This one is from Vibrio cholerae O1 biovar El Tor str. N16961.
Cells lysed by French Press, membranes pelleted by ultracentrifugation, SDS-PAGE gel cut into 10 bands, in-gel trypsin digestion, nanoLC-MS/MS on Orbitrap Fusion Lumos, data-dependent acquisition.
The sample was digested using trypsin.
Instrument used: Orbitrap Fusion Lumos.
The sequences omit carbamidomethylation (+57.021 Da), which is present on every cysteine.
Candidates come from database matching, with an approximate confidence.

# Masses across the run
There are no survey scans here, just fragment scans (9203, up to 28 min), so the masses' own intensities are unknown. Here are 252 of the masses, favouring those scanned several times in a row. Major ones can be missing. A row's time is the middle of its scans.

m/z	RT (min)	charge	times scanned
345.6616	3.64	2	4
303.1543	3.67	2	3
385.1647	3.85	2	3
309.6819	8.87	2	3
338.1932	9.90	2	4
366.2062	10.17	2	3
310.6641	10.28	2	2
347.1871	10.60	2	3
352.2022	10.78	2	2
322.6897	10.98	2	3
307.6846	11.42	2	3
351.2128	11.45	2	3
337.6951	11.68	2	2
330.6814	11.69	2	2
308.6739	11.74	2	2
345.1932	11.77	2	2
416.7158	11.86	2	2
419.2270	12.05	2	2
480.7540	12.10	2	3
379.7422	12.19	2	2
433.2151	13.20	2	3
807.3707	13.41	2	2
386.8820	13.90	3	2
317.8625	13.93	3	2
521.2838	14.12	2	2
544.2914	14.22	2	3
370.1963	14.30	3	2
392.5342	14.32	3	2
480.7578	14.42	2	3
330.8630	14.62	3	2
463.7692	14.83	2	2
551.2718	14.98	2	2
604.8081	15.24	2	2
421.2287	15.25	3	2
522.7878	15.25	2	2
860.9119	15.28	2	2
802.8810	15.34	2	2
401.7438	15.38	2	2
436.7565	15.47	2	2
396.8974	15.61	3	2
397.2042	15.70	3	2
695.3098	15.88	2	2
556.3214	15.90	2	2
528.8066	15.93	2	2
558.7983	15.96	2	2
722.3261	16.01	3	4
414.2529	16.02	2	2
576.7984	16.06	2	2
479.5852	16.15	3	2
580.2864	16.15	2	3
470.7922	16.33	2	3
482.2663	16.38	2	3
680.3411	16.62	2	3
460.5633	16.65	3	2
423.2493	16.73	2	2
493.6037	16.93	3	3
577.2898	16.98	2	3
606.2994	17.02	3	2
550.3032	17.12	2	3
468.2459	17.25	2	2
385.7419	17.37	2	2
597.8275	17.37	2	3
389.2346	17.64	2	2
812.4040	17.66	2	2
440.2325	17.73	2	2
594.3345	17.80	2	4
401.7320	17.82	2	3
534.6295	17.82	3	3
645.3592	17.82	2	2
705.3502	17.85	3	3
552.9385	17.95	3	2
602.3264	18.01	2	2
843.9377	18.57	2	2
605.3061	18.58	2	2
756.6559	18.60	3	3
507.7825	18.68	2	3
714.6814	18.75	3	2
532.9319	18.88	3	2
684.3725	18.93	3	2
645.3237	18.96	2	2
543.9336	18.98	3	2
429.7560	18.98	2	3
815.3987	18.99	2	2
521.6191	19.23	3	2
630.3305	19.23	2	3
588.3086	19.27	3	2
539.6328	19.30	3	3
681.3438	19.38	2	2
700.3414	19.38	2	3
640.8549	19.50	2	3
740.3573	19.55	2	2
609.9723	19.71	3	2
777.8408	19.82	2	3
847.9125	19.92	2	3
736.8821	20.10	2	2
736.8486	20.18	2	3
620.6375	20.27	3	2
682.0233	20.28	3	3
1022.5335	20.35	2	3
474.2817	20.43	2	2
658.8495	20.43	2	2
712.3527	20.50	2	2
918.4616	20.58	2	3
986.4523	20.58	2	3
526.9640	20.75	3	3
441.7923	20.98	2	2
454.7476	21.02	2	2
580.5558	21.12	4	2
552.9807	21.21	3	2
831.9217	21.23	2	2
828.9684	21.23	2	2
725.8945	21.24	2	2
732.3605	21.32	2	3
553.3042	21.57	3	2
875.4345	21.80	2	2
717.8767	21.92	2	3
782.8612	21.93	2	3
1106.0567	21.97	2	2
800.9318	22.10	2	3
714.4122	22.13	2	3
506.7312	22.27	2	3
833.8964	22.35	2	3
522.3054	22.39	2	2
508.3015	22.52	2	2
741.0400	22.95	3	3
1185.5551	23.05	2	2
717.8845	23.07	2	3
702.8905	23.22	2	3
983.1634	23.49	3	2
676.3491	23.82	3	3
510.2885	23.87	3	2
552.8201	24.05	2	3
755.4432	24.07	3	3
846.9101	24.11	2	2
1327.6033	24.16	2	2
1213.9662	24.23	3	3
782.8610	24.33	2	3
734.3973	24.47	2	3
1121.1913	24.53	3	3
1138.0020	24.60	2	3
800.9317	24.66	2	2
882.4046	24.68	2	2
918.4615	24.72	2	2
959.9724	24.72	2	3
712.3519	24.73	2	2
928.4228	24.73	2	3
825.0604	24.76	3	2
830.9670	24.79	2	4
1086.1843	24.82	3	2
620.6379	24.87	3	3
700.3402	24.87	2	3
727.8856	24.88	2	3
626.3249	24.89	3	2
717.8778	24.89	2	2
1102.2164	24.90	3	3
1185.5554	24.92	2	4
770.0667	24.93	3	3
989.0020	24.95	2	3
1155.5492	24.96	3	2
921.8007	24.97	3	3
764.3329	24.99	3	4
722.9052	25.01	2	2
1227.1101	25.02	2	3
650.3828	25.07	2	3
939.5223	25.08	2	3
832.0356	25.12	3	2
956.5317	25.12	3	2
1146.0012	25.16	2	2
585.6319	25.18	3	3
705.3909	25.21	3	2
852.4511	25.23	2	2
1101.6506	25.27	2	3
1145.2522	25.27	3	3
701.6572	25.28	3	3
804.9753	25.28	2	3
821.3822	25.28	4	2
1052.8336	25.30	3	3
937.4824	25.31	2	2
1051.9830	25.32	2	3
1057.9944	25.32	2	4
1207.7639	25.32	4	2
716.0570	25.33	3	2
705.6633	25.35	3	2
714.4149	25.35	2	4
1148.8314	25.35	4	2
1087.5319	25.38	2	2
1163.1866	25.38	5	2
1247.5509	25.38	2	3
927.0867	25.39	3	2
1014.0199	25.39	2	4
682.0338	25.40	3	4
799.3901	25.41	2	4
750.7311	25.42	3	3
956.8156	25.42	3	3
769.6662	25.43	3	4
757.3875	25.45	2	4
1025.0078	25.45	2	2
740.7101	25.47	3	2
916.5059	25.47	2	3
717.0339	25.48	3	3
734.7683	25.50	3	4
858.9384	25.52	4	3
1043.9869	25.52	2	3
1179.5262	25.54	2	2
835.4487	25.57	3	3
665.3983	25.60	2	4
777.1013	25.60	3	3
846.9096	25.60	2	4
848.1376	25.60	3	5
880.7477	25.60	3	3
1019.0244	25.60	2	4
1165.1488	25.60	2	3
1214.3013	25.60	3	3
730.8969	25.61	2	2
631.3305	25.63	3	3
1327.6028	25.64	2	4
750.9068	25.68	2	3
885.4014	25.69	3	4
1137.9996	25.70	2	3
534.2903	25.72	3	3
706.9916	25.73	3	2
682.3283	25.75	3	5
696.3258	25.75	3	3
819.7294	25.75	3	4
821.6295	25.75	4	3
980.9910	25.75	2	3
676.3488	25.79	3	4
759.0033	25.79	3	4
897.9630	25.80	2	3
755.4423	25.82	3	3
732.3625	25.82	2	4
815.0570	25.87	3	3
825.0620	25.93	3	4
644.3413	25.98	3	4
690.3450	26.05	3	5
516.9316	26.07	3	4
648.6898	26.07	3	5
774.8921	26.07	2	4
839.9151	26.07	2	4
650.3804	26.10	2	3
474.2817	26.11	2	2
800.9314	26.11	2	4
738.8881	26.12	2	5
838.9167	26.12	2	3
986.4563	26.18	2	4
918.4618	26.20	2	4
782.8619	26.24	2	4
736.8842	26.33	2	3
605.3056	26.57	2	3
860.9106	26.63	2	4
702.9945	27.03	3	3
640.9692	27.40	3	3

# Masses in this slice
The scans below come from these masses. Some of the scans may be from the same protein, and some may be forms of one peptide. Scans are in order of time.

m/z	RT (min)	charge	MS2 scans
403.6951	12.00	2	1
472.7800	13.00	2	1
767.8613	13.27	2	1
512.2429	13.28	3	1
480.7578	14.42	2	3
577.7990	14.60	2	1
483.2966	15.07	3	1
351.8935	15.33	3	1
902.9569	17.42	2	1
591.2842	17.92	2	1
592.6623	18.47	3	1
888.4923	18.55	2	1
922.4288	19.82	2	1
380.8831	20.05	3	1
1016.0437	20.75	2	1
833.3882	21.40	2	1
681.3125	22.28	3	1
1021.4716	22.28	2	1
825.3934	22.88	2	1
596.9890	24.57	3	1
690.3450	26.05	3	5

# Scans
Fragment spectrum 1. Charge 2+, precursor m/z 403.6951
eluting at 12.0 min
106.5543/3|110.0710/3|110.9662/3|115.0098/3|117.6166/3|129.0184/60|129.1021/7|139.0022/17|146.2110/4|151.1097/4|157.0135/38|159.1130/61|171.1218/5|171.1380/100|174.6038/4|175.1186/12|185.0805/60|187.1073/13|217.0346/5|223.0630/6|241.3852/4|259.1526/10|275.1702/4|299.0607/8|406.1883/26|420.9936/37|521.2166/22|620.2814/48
Peaks accounted for: 175.1186 is y1 +R; 406.1883 is y3 +CA; 521.2166 is y4 +D; 620.2814 is y5 +V; 187.1073 is b2 +SV; 159.1130 is a2
Proposed peptide: SVVDCAR
Probability correct: 98%

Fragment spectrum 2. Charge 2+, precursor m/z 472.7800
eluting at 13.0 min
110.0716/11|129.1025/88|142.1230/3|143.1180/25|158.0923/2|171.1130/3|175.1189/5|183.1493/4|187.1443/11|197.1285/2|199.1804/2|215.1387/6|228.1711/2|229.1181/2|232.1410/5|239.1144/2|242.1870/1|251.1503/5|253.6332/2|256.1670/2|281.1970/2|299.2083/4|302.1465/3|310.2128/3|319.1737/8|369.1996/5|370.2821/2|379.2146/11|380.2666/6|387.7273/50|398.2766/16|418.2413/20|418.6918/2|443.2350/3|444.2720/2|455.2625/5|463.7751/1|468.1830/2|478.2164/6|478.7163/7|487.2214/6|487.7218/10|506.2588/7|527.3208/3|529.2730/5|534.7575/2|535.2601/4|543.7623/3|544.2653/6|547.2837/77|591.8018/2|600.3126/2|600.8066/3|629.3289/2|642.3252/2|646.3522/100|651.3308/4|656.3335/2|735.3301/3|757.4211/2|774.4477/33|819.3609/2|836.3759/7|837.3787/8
Peaks accounted for: 175.1189 is y1 +R; 232.1410 is y2 +G; 319.1737 is y3 +S; 418.2413 is y4 +V; 547.2837 is y5 +E; 646.3522 is y6 +V; 774.4477 is y7 +K; 387.7273 is y7^2; 444.2720 is y8^2 +I; 171.1130 is b2 +GI; 299.2083 is b3 +K; 398.2766 is b4 +V; 527.3208 is b5 +E; 158.0923 is y1-17; 302.1465 is y3-17; 529.2730 is y5-18; 629.3289 is y6-17; 757.4211 is y7-17; 379.2146 is y7-17^2; 281.1970 is b3-18; 380.2666 is b4-18; 143.1180 is a2; 370.2821 is a4; 463.7751 is precursor-18^2; 228.1711 is internal KV; 229.1181 is internal VE; 242.1870 is internal IK
Proposed peptide: GIKVEVSGR
Probability correct: 99%
Probable second peptide in the scan: LTILHTNDHHGR [z=3] - 215.1387 is b2; 369.1996 is y3; 506.2588 is y4; 735.3301 is y6; 836.3759 is y7

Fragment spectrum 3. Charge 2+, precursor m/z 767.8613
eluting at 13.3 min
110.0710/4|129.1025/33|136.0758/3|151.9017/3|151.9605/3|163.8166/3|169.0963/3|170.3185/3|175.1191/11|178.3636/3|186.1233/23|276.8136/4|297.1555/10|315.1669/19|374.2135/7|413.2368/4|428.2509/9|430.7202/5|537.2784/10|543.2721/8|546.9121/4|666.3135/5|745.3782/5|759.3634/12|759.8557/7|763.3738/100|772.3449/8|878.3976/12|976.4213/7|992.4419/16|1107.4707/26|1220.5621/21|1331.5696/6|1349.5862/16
Peaks accounted for: 175.1191 is y1 +R; 374.2135 is y3 +QA; 537.2784 is y4 +Y; 666.3135 is y5 +E; 763.3738 is y6 +P; 878.3976 is y7 +D; 992.4419 is y8 +N; 1107.4707 is y9 +D; 1220.5621 is y10 +L; 1349.5862 is y11 +E; 186.1233 is b2 +GK; 315.1669 is b3 +E; 428.2509 is b4 +L; 543.2721 is b5 +D; 772.3449 is b7 +ND; 1331.5696 is y11-18; 169.0963 is b2-17; 297.1555 is b3-18; 136.0758 is imm. Y
Proposed peptide: GKELDNDPEYQAR
Probability correct: 99%

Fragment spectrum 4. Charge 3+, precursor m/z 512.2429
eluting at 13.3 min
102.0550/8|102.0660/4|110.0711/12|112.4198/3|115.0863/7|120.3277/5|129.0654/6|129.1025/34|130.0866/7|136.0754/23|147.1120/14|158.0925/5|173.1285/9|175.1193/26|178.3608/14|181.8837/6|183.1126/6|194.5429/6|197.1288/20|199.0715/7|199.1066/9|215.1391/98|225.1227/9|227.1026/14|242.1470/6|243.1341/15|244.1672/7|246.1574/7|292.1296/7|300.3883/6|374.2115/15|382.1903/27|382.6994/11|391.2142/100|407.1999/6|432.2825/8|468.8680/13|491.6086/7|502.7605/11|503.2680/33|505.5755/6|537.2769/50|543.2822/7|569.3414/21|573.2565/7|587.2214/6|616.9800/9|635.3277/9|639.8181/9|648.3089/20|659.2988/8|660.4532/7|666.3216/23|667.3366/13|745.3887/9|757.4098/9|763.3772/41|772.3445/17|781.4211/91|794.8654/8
The same neutral mass as scan 3, at another charge and at about the same time. Shared peaks include that scan's b5, b7, y1, y3, y4, y5 and y6.
Peaks accounted for: 175.1193 is y1 +R; 246.1574 is y2 +A; 374.2115 is y3 +Q; 537.2769 is y4 +Y; 666.3216 is y5 +E; 763.3772 is y6 +P; 382.1903 is y6^2; 543.2822 is b5; 772.3445 is b7 +ND; 158.0925 is y1-17; 648.3089 is y5-18; 102.0550 is imm. E; 136.0754 is imm. Y
Proposed peptide: GKELDNDPEYQAR
Probability correct: 99%

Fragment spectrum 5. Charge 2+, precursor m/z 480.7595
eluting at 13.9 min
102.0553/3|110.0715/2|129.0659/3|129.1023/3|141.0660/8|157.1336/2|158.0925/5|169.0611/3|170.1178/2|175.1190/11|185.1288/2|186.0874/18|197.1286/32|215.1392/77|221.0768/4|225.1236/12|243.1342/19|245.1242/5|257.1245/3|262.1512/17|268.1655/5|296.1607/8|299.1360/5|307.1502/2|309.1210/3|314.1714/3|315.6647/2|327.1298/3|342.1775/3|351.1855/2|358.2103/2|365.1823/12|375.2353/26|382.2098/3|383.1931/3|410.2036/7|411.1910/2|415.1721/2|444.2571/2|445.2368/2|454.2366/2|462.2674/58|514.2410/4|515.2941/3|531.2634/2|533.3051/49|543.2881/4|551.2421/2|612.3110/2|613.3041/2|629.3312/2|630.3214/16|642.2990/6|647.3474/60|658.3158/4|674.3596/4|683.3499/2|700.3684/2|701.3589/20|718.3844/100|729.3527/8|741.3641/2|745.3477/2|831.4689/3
Peaks accounted for: 175.1190 is y1 +R; 262.1512 is y2 +S; 375.2353 is y3 +L; 462.2674 is y4 +S; 533.3051 is y5 +A; 647.3474 is y6 +N; 718.3844 is y7 +A; 831.4689 is y8 +L; 243.1342 is b2 +EL; 314.1714 is b3 +A; 158.0925 is y1-17; 245.1242 is y2-17; 358.2103 is y3-17; 444.2571 is y4-18; 445.2368 is y4-17; 515.2941 is y5-18; 629.3312 is y6-18; 630.3214 is y6-17; 315.6647 is y6-17^2; 700.3684 is y7-18; 701.3589 is y7-17; 351.1855 is y7-17^2; 225.1236 is b2-18; 296.1607 is b3-18; 410.2036 is b4-18; 411.1910 is b4-17; 102.0553 is a1; 215.1392 is a2; 157.1336 is internal LA-28; 185.1288 is internal LA; 186.0874 is internal AN; 257.1245 is internal ANA
Proposed peptide: ELANASLSR
Probability correct: 99%

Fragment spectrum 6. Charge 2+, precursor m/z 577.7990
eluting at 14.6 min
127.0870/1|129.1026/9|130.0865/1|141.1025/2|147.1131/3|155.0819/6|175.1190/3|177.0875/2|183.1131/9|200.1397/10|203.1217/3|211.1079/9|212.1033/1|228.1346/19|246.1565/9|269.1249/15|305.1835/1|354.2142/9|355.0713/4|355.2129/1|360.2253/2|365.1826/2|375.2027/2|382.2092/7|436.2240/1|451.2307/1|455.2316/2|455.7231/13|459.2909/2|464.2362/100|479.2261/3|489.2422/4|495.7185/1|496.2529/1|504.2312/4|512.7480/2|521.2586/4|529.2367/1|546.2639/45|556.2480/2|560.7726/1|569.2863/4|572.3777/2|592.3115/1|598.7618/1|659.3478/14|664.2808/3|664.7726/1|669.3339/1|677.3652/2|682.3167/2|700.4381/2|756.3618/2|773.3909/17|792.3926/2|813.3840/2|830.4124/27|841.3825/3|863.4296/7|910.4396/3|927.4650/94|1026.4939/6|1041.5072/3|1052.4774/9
Peaks accounted for: 175.1190 is y1 +R; 246.1565 is y2 +A; 375.2027 is y3 +E; 489.2422 is y4 +N; 546.2639 is y5 +G; 659.3478 is y6 +I; 773.3909 is y7 +N; 830.4124 is y8 +G; 927.4650 is y9 +P; 464.2362 is y9^2; 1041.5072 is y10 +N; 521.2586 is y10^2; 228.1346 is b2 +IN; 382.2092 is b4 +PG; 496.2529 is b5 +N; 529.2367 is y5-17; 756.3618 is y7-17; 813.3840 is y8-17; 910.4396 is y9-17; 455.2316 is y9-18^2; 455.7231 is y9-17^2; 512.7480 is y10-17^2; 211.1079 is b2-17; 365.1826 is b4-17; 479.2261 is b5-17; 592.3115 is b6-17; 200.1397 is a2; 354.2142 is a4; 569.2863 is precursor-17^2; 127.0870 is internal PG-28; 155.0819 is internal PG; 212.1033 is internal NP; 269.1249 is internal NPG
Proposed peptide: INPGNIGNEAR
Probability correct: 99%

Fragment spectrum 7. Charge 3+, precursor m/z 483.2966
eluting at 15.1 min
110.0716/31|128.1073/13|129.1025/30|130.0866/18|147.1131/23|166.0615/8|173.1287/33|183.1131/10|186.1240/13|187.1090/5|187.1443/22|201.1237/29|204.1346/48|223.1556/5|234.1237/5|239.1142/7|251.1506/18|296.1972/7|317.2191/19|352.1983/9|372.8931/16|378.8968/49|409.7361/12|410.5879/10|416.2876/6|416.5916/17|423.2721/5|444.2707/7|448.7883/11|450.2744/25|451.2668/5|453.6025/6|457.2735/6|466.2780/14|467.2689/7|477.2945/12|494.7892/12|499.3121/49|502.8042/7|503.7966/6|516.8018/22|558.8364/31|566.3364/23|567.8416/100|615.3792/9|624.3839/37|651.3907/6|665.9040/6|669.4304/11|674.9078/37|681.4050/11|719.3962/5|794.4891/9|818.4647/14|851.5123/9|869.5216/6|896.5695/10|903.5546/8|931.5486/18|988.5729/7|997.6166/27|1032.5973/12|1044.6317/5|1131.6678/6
Peaks accounted for: 147.1131 is y1 +K; 204.1346 is y2 +G; 317.2191 is y3 +I; 416.2876 is y4 +V; 669.4304 is y7 +PGV; 896.5695 is y9 +AR; 448.7883 is y9^2; 997.6166 is y10 +T; 499.3121 is y10^2; 567.8416 is y11^2 +H; 378.8968 is y11^3; 624.3839 is y12^2 +I; 416.5916 is y12^3; 674.9078 is y13^2 +T; 450.2744 is y13^3; 201.1237 is b2 +VT; 451.2668 is b4 +IH; 467.2689 is b9^2; 1032.5973 is b10 +V; 516.8018 is b10^2; 1131.6678 is b11 +V; 566.3364 is b11^2; 651.3907 is b13^2 +IG; 129.1025 is y1-18; 130.0866 is y1-17; 186.1240 is y2-18; 187.1090 is y2-17; 558.8364 is y11-18^2; 615.3792 is y12-18^2; 665.9040 is y13-18^2; 183.1131 is b2-18; 296.1972 is b3-18; 173.1287 is a2; 423.2721 is a4; 477.2945 is precursor-18^3; 223.1556 is internal IH-28; 239.1142 is internal HT; 251.1506 is internal IH; 352.1983 is internal TIH; 110.0716 is imm. H
Proposed peptide: VTIHTARPGVVIGK
Probability correct: 99%

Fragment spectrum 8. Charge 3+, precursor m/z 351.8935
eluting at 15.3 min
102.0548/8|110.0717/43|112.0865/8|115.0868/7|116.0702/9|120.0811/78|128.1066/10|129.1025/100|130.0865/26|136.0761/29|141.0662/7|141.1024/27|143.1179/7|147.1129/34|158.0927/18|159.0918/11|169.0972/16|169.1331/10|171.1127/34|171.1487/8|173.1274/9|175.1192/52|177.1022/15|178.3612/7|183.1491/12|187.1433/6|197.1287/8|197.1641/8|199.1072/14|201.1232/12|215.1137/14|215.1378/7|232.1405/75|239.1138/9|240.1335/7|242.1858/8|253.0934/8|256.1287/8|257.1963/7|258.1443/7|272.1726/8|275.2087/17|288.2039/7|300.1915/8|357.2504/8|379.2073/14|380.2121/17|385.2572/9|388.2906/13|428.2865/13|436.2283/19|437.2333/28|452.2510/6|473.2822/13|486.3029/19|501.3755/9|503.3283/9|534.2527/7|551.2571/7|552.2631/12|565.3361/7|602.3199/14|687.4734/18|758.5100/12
Peaks accounted for: 147.1129 is y1 +K; 275.2087 is y2 +K; 388.2906 is y3 +L; 501.3755 is y4 +L; 687.4734 is y6 +SV; 758.5100 is y7 +A; 428.2865 is y8^2 +P; 199.1072 is b2 +TP; 129.1025 is y1-18; 130.0865 is y1-17; 257.1963 is y2-18; 171.1127 is a2
Proposed peptide: TPPASVLLKK
Probability correct: 99%

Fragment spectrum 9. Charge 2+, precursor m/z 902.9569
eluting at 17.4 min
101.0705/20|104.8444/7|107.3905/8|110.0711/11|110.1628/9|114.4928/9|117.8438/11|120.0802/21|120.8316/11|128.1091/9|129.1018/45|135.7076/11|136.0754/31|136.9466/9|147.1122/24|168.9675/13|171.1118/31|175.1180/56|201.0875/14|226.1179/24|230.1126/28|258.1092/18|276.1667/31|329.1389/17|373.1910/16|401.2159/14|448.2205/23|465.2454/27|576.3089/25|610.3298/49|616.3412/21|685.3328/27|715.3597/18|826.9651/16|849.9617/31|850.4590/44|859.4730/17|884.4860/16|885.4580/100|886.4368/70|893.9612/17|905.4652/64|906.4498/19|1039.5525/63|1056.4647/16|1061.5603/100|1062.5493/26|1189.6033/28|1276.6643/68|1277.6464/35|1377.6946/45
Peaks accounted for: 175.1180 is y1 +R; 276.1667 is y2 +T; 576.3089 is y5 +TQA; 905.4652 is y8 +SEI; 1061.5603 is y10 +GV; 1189.6033 is y11 +Q; 1276.6643 is y12 +S; 1377.6946 is y13 +T; 171.1118 is b2 +VA; 893.9612 is precursor-18^2; 101.0705 is imm. Q
Proposed peptide: VAEQTSQGVSEITQATR
Probability correct: 99%

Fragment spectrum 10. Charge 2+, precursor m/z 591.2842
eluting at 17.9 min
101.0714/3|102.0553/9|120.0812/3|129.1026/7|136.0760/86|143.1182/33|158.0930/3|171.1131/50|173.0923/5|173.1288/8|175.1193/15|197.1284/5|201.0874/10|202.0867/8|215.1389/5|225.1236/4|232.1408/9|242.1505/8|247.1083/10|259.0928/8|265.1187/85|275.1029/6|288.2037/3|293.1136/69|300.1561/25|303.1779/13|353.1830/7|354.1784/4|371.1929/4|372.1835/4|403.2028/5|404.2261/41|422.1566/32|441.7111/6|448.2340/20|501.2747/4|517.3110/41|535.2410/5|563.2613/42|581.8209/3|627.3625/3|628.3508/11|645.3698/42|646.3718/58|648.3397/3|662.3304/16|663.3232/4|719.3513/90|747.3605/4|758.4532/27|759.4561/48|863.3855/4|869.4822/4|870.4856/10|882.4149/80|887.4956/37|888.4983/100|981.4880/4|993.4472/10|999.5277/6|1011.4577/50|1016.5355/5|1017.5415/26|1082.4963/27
Peaks accounted for: 175.1193 is y1 +R; 288.2037 is y2 +L; 448.2340 is y3 +C; 563.2613 is y4 +D; 662.3304 is y5 +V; 719.3513 is y6 +G; 882.4149 is y7 +Y; 441.7111 is y7^2; 1011.4577 is y8 +E; 1082.4963 is y9 +A; 171.1131 is b2 +VA; 300.1561 is b3 +E; 158.0930 is y1-17; 993.4472 is y8-18; 143.1182 is a2; 173.0923 is internal AE-28; 201.0874 is internal AE; 102.0553 is imm. E; 136.0760 is imm. Y
Proposed peptide: VAEYGVDCLR
Probability correct: 99%
Probable second peptide in the scan: YEELQITAGR [z=2] - 232.1408 is y2; 293.1136 is b2; 303.1779 is y3; 404.2261 is y4; 422.1566 is b3; 517.3110 is y5; 535.2410 is b4; 645.3698 is y6; 758.4532 is y7; 887.4956 is y8; 1016.5355 is y9

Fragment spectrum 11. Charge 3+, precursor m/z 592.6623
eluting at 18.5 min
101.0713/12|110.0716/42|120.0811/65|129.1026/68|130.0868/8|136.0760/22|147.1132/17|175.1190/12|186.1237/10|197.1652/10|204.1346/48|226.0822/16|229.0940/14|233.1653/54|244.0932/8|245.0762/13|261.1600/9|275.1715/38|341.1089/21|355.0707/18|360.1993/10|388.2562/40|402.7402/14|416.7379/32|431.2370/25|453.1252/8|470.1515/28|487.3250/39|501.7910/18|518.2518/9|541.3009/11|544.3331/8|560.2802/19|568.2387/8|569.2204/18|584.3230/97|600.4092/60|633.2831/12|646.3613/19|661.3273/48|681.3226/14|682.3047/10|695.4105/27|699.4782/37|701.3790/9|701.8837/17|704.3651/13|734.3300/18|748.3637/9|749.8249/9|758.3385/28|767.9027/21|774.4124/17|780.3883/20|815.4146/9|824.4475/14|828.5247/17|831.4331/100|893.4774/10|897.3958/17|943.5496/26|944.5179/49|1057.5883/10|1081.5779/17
Peaks accounted for: 175.1190 is y1 +R; 360.1993 is y4 +GGA; 431.2370 is y5 +A; 560.2802 is y6 +E; 661.3273 is y7 +T; 774.4124 is y8 +I; 831.4331 is y9 +G; 944.5179 is y10 +L; 1081.5779 is y11 +H; 646.3613 is y13^2 +PL; 767.9027 is y15^2 +DQ; 824.4475 is y16^2 +I; 695.4105 is b6; 416.7379 is b7^2 +H; 501.7910 is b9^2 +LG; 701.3790 is y14-18^2; 701.8837 is y14-17^2; 101.0713 is imm. Q; 110.0716 is imm. H
Proposed peptide: KIDQPLHLGITEAGGAR
Probability correct: 99%
Probable second peptide in the scan: QNDEVIVLAGK [z=2] - 147.1132 is y1; 204.1346 is y2; 275.1715 is y3; 388.2562 is y4; 487.3250 is y5; 600.4092 is y6; 699.4782 is y7; 828.5247 is y8; 943.5496 is y9; 1057.5883 is y10

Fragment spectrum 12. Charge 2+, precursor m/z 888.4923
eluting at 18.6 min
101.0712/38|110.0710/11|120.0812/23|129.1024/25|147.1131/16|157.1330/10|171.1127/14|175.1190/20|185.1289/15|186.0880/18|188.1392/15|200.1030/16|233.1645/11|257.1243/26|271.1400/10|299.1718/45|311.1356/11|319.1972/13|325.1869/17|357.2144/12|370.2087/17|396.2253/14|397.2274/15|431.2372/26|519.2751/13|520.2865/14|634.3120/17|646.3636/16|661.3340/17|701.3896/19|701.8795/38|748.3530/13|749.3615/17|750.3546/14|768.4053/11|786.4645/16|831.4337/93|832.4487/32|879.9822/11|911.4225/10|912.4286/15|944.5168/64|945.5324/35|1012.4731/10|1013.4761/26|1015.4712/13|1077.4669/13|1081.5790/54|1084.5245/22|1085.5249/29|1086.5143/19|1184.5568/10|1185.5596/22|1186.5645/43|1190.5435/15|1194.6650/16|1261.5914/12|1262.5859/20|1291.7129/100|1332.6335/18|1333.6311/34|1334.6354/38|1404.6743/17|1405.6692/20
The same neutral mass as scan 11, in a different charge state and at about the same time. Recurring here: scan 11's y1, y5, y7, y9, y10, y11 and y13^2.
Peaks accounted for: 175.1190 is y1 +R; 431.2372 is y5; 661.3340 is y7 +TE; 831.4337 is y9 +GI; 944.5168 is y10 +L; 1081.5790 is y11 +H; 1194.6650 is y12 +L; 1291.7129 is y13 +P; 646.3636 is y13^2; 357.2144 is b3 +KID; 701.3896 is y14-18^2; 701.8795 is y14-17^2; 879.9822 is precursor-17^2; 186.0880 is internal AGG; 257.1243 is internal AGGA; 101.0712 is imm. Q; 110.0710 is imm. H
Proposed peptide: KIDQPLHLGITEAGGAR
Probability correct: 99%

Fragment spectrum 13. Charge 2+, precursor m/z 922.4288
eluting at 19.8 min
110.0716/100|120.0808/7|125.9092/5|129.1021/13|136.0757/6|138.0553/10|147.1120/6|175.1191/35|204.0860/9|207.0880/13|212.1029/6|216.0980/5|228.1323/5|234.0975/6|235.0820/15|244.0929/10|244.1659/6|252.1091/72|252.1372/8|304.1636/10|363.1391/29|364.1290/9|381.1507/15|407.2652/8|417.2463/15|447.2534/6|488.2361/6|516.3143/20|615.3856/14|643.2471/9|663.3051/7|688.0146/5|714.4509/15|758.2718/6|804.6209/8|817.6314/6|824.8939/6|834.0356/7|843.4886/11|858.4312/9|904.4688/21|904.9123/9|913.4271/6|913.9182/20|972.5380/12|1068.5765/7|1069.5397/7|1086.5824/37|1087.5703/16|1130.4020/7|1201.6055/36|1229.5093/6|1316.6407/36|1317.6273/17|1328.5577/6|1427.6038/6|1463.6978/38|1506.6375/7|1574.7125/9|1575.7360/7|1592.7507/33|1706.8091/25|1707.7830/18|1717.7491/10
Peaks accounted for: 175.1191 is y1 +R; 304.1636 is y2 +E; 417.2463 is y3 +I; 516.3143 is y4 +V; 615.3856 is y5 +V; 714.4509 is y6 +V; 843.4886 is y7 +E; 972.5380 is y8 +E; 1086.5824 is y9 +N; 1201.6055 is y10 +D; 1316.6407 is y11 +D; 1463.6978 is y12 +F; 1592.7507 is y13 +E; 1706.8091 is y14 +N; 252.1091 is b2 +HN; 381.1507 is b3 +E; 643.2471 is b5 +FD; 758.2718 is b6 +D; 1130.4020 is b9 +NEE; 1328.5577 is b11 +VV; 1427.6038 is b12 +V; 1068.5765 is y9-18; 1069.5397 is y9-17; 1574.7125 is y13-18; 1575.7360 is y13-17; 234.0975 is b2-18; 235.0820 is b2-17; 363.1391 is b3-18; 364.1290 is b3-17; 913.4271 is precursor-18^2; 913.9182 is precursor-17^2; 216.0980 is internal NE-28; 244.0929 is internal NE; 110.0716 is imm. H; 120.0808 is imm. F
Proposed peptide: HNEFDDNEEVVVIER
Probability correct: 99%

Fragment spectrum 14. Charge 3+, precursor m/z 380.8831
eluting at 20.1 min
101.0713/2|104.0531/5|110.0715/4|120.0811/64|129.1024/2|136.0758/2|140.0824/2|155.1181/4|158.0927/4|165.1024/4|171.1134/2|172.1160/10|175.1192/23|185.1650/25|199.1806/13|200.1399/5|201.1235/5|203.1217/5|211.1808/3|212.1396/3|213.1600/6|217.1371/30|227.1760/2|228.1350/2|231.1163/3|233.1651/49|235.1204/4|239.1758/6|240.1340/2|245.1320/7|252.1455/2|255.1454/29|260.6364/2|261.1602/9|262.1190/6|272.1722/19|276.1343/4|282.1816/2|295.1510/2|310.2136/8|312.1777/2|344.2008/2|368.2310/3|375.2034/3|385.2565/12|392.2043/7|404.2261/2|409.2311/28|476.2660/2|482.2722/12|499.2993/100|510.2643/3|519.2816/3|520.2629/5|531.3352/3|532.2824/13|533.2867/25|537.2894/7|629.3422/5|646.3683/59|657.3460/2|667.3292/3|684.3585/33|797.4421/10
Peaks accounted for: 175.1192 is y1 +R; 312.1777 is y2 +H; 409.2311 is y3 +P; 537.2894 is y4 +Q; 684.3585 is y5 +F; 797.4421 is y6 +I; 213.1600 is b2 +LV; 344.2008 is b3 +M; 158.0927 is y1-17; 295.1510 is y2-17; 392.2043 is y3-17; 519.2816 is y4-18; 520.2629 is y4-17; 260.6364 is y4-17^2; 667.3292 is y5-17; 185.1650 is a2; 101.0713 is imm. Q; 104.0531 is imm. M; 110.0715 is imm. H; 120.0811 is imm. F
Proposed peptide: LVMIFQPHR
Probability correct: 99%

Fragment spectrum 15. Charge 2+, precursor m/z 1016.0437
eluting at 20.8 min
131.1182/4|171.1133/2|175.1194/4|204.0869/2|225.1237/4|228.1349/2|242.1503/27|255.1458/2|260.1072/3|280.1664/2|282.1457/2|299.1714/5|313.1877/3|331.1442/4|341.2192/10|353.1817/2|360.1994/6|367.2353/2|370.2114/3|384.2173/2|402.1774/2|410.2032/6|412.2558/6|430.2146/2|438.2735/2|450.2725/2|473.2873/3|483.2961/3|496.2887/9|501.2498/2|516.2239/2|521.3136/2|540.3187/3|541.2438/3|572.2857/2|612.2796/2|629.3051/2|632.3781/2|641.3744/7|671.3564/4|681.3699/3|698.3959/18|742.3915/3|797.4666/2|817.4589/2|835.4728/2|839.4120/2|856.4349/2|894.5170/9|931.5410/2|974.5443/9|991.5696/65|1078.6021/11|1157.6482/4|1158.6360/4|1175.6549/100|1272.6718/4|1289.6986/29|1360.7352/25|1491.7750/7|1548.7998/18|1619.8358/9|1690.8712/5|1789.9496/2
Peaks accounted for: 175.1194 is y1 +R; 360.1994 is y3 +GQ; 473.2873 is y4 +L; 641.3744 is y6 +PA; 698.3959 is y7 +G; 797.4666 is y8 +V; 894.5170 is y9 +P; 991.5696 is y10 +P; 496.2887 is y10^2; 1078.6021 is y11 +S; 1175.6549 is y12 +P; 1289.6986 is y13 +N; 1360.7352 is y14 +A; 1491.7750 is y15 +M; 1548.7998 is y16 +G; 1619.8358 is y17 +A; 1690.8712 is y18 +A; 1789.9496 is y19 +V; 242.1503 is b2 +LQ; 341.2192 is b3 +V; 412.2558 is b4 +A; 483.2961 is b5 +A; 540.3187 is b6 +G; 671.3564 is b7 +M; 742.3915 is b8 +A; 856.4349 is b9 +N; 681.3699 is y7-17; 974.5443 is y10-17; 1157.6482 is y12-18; 1158.6360 is y12-17; 1272.6718 is y13-17; 225.1237 is b2-17; 839.4120 is b9-17; 171.1133 is internal VA; 228.1349 is internal QV; 260.1072 is internal AGM; 282.1457 is internal PSP; 299.1714 is internal QVA; 331.1442 is internal AAGM; 370.2114 is internal QVAA
Proposed peptide: LQVAAGMANPSPPVGPALGQR
Probability correct: 99%

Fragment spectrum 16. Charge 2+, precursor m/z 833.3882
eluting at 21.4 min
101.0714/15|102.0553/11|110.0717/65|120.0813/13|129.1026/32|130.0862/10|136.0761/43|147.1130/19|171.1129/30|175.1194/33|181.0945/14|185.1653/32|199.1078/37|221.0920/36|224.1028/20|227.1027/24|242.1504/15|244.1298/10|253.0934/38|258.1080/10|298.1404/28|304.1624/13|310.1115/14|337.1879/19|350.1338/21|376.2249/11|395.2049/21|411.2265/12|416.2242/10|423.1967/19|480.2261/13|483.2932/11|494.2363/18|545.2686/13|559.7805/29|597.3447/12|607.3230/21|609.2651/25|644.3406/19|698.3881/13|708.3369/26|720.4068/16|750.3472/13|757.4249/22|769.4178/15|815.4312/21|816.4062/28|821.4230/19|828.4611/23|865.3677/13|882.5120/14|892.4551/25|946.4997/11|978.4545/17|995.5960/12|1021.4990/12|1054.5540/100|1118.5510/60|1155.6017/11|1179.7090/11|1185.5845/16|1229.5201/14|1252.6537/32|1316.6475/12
Peaks accounted for: 175.1194 is y1 +R; 480.2261 is y4 +SAM[Oxidation]; 609.2651 is y5 +E; 708.3369 is y6 +V; 821.4230 is y7 +L; 892.4551 is y8 +A; 1021.4990 is y9 +E; 1118.5510 is y10 +P; 559.7805 is y10^2; 1316.6475 is y12 +PT; 221.0920 is b2 +YG; 350.1338 is b3 +E; 416.2242 is y4-64; 545.2686 is y5-64; 644.3406 is y6-64; 757.4249 is y7-64; 828.4611 is y8-64; 1054.5540 is y10-64; 1155.6017 is y11-64; 1252.6537 is y12-64; 298.1404 is internal PEA; 411.2265 is internal PEAL; 102.0553 is imm. E; 136.0761 is imm. Y
Proposed peptide: YGEPTPEALVESAM[Oxidation]R
Probability correct: 90%

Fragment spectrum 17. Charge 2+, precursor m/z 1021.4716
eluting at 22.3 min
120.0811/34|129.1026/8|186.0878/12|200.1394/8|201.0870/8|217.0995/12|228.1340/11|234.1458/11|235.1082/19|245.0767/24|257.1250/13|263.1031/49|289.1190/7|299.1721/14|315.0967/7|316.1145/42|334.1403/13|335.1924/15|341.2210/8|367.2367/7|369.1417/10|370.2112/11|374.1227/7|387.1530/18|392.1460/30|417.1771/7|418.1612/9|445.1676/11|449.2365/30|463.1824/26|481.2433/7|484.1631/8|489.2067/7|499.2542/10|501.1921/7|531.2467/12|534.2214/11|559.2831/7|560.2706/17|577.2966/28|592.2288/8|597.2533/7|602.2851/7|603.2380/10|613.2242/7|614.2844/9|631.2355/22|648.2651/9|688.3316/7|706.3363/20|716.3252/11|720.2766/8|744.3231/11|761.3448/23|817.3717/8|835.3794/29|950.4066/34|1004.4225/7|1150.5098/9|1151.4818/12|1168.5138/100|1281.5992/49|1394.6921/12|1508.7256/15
Peaks accounted for: 234.1458 is y2 +SK; 335.1924 is y3 +T; 449.2365 is y4 +N; 577.2966 is y5 +Q; 706.3363 is y6 +E; 835.3794 is y7 +E; 950.4066 is y8 +D; 1168.5138 is y10 +FA; 1281.5992 is y11 +I; 1394.6921 is y12 +L; 1508.7256 is y13 +N; 263.1031 is b2 +FD; 392.1460 is b3 +E; 463.1824 is b4 +A; 534.2214 is b5 +A; 648.2651 is b6 +N; 761.3448 is b7 +L; 129.1026 is y1-18; 559.2831 is y5-18; 560.2706 is y5-17; 688.3316 is y6-18; 817.3717 is y7-18; 1004.4225 is y9-17; 1150.5098 is y10-18; 1151.4818 is y10-17; 445.1676 is b4-18; 631.2355 is b6-17; 744.3231 is b7-17; 235.1082 is a2; 186.0878 is internal AN; 200.1394 is internal NL-28; 201.0870 is internal EA; 228.1340 is internal NL; 245.0767 is internal DE; 257.1250 is internal AAN; 299.1721 is internal ANL; 316.1145 is internal DEA; 334.1403 is internal FAD; 341.2210 is internal NLI; 369.1417 is internal EEQ-18; 370.2112 is internal AANL; 374.1227 is internal DEE; 387.1530 is internal EEQ; 501.1921 is internal EEQN; 120.0811 is imm. F
Proposed peptide: FDEAANLIFADEEQNTSK
Probability correct: 99%

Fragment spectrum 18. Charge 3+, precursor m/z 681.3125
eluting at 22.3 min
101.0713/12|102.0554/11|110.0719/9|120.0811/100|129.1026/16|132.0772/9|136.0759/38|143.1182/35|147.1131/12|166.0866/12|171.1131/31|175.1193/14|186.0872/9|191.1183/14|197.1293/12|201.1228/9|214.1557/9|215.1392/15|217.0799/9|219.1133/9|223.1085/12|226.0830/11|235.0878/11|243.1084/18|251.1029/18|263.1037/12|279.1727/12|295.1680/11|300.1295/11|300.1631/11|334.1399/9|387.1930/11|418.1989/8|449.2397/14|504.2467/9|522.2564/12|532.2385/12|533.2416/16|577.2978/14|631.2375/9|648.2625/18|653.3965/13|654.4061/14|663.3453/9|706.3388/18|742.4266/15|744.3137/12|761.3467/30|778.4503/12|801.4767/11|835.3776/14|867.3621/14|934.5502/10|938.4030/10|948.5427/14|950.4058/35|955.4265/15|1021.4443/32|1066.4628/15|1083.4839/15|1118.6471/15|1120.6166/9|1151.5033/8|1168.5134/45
Same neutral mass as scan 17, in a different charge state and at about the same time. Recurring here: that scan's b6, b7, y4, y5, y6, y7, y8 and y10.
Peaks accounted for: 147.1131 is y1 +K; 449.2397 is y4 +NTS; 577.2978 is y5 +Q; 706.3388 is y6 +E; 835.3776 is y7 +E; 418.1989 is y7^2; 950.4058 is y8 +D; 1021.4443 is y9 +A; 1168.5134 is y10 +F; 263.1037 is b2 +FD; 648.2625 is b6; 761.3467 is b7 +L; 129.1026 is y1-18; 631.2375 is b6-17; 744.3137 is b7-17; 334.1399 is internal FAD; 101.0713 is imm. Q; 102.0554 is imm. E; 120.0811 is imm. F
Proposed peptide: FDEAANLIFADEEQNTSK
Probability correct: 90%

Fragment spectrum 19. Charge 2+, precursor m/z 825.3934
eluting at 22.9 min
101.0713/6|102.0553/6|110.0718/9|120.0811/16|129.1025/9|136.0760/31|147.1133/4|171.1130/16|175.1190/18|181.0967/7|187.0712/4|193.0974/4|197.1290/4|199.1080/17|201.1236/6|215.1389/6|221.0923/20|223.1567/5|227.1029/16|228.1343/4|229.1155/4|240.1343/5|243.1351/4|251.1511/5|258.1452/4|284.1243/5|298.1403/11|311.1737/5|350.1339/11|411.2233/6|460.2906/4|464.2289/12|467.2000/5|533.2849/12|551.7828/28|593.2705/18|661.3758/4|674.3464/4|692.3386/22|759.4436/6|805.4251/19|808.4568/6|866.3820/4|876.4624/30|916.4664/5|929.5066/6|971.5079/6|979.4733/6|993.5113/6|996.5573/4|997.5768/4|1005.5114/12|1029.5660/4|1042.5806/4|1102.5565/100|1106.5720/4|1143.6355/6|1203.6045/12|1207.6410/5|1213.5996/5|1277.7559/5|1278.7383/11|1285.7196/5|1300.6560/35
Against scan 16, the neutral mass is about 15.99 Da lighter. Recurring here: that scan's b2, b3 and y1. Shifted by that mass: that scan's y4 to 464.2289, y5 to 593.2705, y6 to 692.3386, y7 to 805.4251, y8 to 876.4624.
Peaks accounted for: 175.1190 is y1 +R; 464.2289 is y4 +SAM; 593.2705 is y5 +E; 692.3386 is y6 +V; 805.4251 is y7 +L; 876.4624 is y8 +A; 1005.5114 is y9 +E; 1102.5565 is y10 +P; 551.7828 is y10^2; 1203.6045 is y11 +T; 1300.6560 is y12 +P; 221.0923 is b2 +YG; 350.1339 is b3 +E; 193.0974 is a2; 171.1130 is internal PT-28; 181.0967 is internal PT-18; 187.0712 is internal GE; 199.1080 is internal PT; 227.1029 is internal EP; 284.1243 is internal GEP; 298.1403 is internal PEA; 411.2233 is internal PEAL; 102.0553 is imm. E; 136.0760 is imm. Y
Proposed peptide: YGEPTPEALVESAMR
Probability correct: 99%

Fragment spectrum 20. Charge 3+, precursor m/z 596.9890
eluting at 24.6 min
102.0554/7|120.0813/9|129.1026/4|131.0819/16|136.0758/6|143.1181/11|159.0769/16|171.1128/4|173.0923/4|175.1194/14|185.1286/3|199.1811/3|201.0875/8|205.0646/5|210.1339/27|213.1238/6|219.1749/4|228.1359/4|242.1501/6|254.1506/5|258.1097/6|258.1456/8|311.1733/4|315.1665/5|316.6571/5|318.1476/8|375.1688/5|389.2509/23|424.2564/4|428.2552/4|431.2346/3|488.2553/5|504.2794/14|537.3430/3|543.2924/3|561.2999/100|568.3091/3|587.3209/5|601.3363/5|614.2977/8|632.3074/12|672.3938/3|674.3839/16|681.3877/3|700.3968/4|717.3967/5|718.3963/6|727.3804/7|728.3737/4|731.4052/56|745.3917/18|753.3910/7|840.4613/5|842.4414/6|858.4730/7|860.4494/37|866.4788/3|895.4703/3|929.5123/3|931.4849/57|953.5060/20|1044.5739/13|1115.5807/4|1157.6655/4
Peaks accounted for: 175.1194 is y1 +R; 389.2509 is y3 +TL; 504.2794 is y4 +D; 561.2999 is y5 +G; 674.3839 is y6 +I; 731.4052 is y7 +G; 860.4494 is y8 +E; 931.4849 is y9 +A; 1044.5739 is y10 +L; 159.0769 is b2 +SA; 258.1456 is b3 +V; 315.1665 is b4 +G; 428.2552 is b5 +L; 632.3074 is b7 +GM[Oxidation]; 745.3917 is b8 +L; 858.4730 is b9 +L; 929.5123 is b10 +A; 1115.5807 is b12 +EG; 543.2924 is y5-18; 842.4414 is y8-18; 568.3091 is b7-64; 614.2977 is b7-18; 727.3804 is b8-18; 840.4613 is b9-18; 131.0819 is a2; 717.3967 is a8; 143.1181 is internal AV-28; 171.1128 is internal AV; 173.0923 is internal AE-28; 185.1286 is internal LA; 201.0875 is internal AE; 205.0646 is internal GM[Oxidation]; 228.1359 is internal AVG; 258.1097 is internal AEG; 318.1476 is internal LGM[Oxidation]; 375.1688 is internal GLGM[Oxidation]; 431.2346 is internal LGM[Oxidation]L; 102.0554 is imm. E
Proposed peptide: SAVGLGM[Oxidation]LLAEGIGDTLR
Probability correct: 99%

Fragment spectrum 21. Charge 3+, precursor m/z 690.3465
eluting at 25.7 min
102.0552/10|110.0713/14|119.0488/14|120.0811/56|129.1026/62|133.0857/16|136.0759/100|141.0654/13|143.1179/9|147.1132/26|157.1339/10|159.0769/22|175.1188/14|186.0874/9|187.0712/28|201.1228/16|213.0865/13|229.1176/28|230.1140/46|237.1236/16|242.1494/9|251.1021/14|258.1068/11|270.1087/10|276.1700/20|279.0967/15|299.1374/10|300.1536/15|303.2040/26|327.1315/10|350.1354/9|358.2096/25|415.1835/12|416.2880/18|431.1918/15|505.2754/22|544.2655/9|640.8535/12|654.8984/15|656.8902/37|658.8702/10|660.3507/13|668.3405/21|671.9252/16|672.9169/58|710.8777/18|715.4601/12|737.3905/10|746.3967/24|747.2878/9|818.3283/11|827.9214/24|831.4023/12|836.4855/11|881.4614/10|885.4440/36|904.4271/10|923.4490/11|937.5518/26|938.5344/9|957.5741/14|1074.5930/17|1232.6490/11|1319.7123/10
Peaks accounted for: 147.1132 is y1 +K; 303.2040 is y3 +GV; 416.2880 is y4 +I; 836.4855 is y8; 937.5518 is y9 +T; 1074.5930 is y10 +H; 1232.6490 is y12 +SA; 1319.7123 is y13 +S; 660.3507 is y13^2; 710.8777 is y14^2 +T; 746.3967 is y15^2 +A; 827.9214 is y16^2 +Y; 885.4440 is y17^2 +D; 187.0712 is b2 +AD; 300.1536 is b3 +I; 415.1835 is b4 +D; 129.1026 is y1-18; 737.3905 is y15-18^2; 159.0769 is a2; 350.1354 is internal DYA; 110.0713 is imm. H; 136.0759 is imm. Y
Proposed peptide: ADIDYATSSAHTTYGVIGVK
Probability correct: 99%

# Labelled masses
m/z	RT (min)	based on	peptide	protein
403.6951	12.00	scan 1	SVVDCAR	ispG
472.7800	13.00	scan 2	GIKVEVSGR	rpsC
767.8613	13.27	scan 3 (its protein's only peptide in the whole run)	GKELDNDPEYQAR	C4-dicarboxylate transporter (Q9KMW3) (rests on one peptide)
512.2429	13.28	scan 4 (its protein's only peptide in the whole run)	GKELDNDPEYQAR	C4-dicarboxylate transporter (Q9KMW3) (rests on one peptide)
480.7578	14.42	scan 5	ELANASLSR	rpsC
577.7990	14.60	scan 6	INPGNIGNEAR	ispG
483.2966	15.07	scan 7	VTIHTARPGVVIGK	rpsC
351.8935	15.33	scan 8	TPPASVLLKK	rplK
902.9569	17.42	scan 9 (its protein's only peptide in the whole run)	VAEQTSQGVSEITQATR	Methyl-accepting chemotaxis protein (Q9KLH1) (rests on one peptide)
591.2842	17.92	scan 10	VAEYGVDCLR	ispG
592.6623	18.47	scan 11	KIDQPLHLGITEAGGAR	ispG
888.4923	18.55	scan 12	KIDQPLHLGITEAGGAR	ispG
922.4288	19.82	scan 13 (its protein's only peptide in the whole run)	HNEFDDNEEVVVIER	Chromosome segregation ATPase (Q9KS38) (rests on one peptide)
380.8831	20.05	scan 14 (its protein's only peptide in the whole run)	LVMIFQPHR	murC (rests on one peptide)
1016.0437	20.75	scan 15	LQVAAGMANPSPPVGPALGQR	rplK
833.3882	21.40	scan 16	YGEPTPEALVESAM[Oxidation]R	ispG
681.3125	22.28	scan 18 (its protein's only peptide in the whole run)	FDEAANLIFADEEQNTSK	Cytochrome c oxidase, subunit CcoQ (Q9KS21) (rests on one peptide)
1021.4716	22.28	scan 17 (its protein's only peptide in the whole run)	FDEAANLIFADEEQNTSK	Cytochrome c oxidase, subunit CcoQ (Q9KS21) (rests on one peptide)
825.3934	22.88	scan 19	YGEPTPEALVESAMR	ispG
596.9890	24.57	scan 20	SAVGLGM[Oxidation]LLAEGIGDTLR	ispG
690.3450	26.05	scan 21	ADIDYATSSAHTTYGVIGVK	rpsC

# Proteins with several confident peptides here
- Scans 1, 6, 10, 11, 12, 16, 19 and 20: 6 peptides of 4-hydroxy-3-methylbut-2-en-1-yl diphosphate synthase (flavodoxin) (ispG, Q9KTX1). These scans cover residues 97-117, 120-126, 149-163, 198-214 and 220-237 of its 374 residues.
- Scans 2, 5, 7 and 21: 4 peptides of Small ribosomal subunit protein uS3 (rpsC, Q9KNZ0). These scans cover residues 46-54, 66-79, 148-156 and 180-199 of its 233 residues.
- Scans 8 and 15: 2 peptides of Large ribosomal subunit protein uL11 (rplK, Q9KV34). These scans cover residues 11-31 and 73-82 of its 142 residues.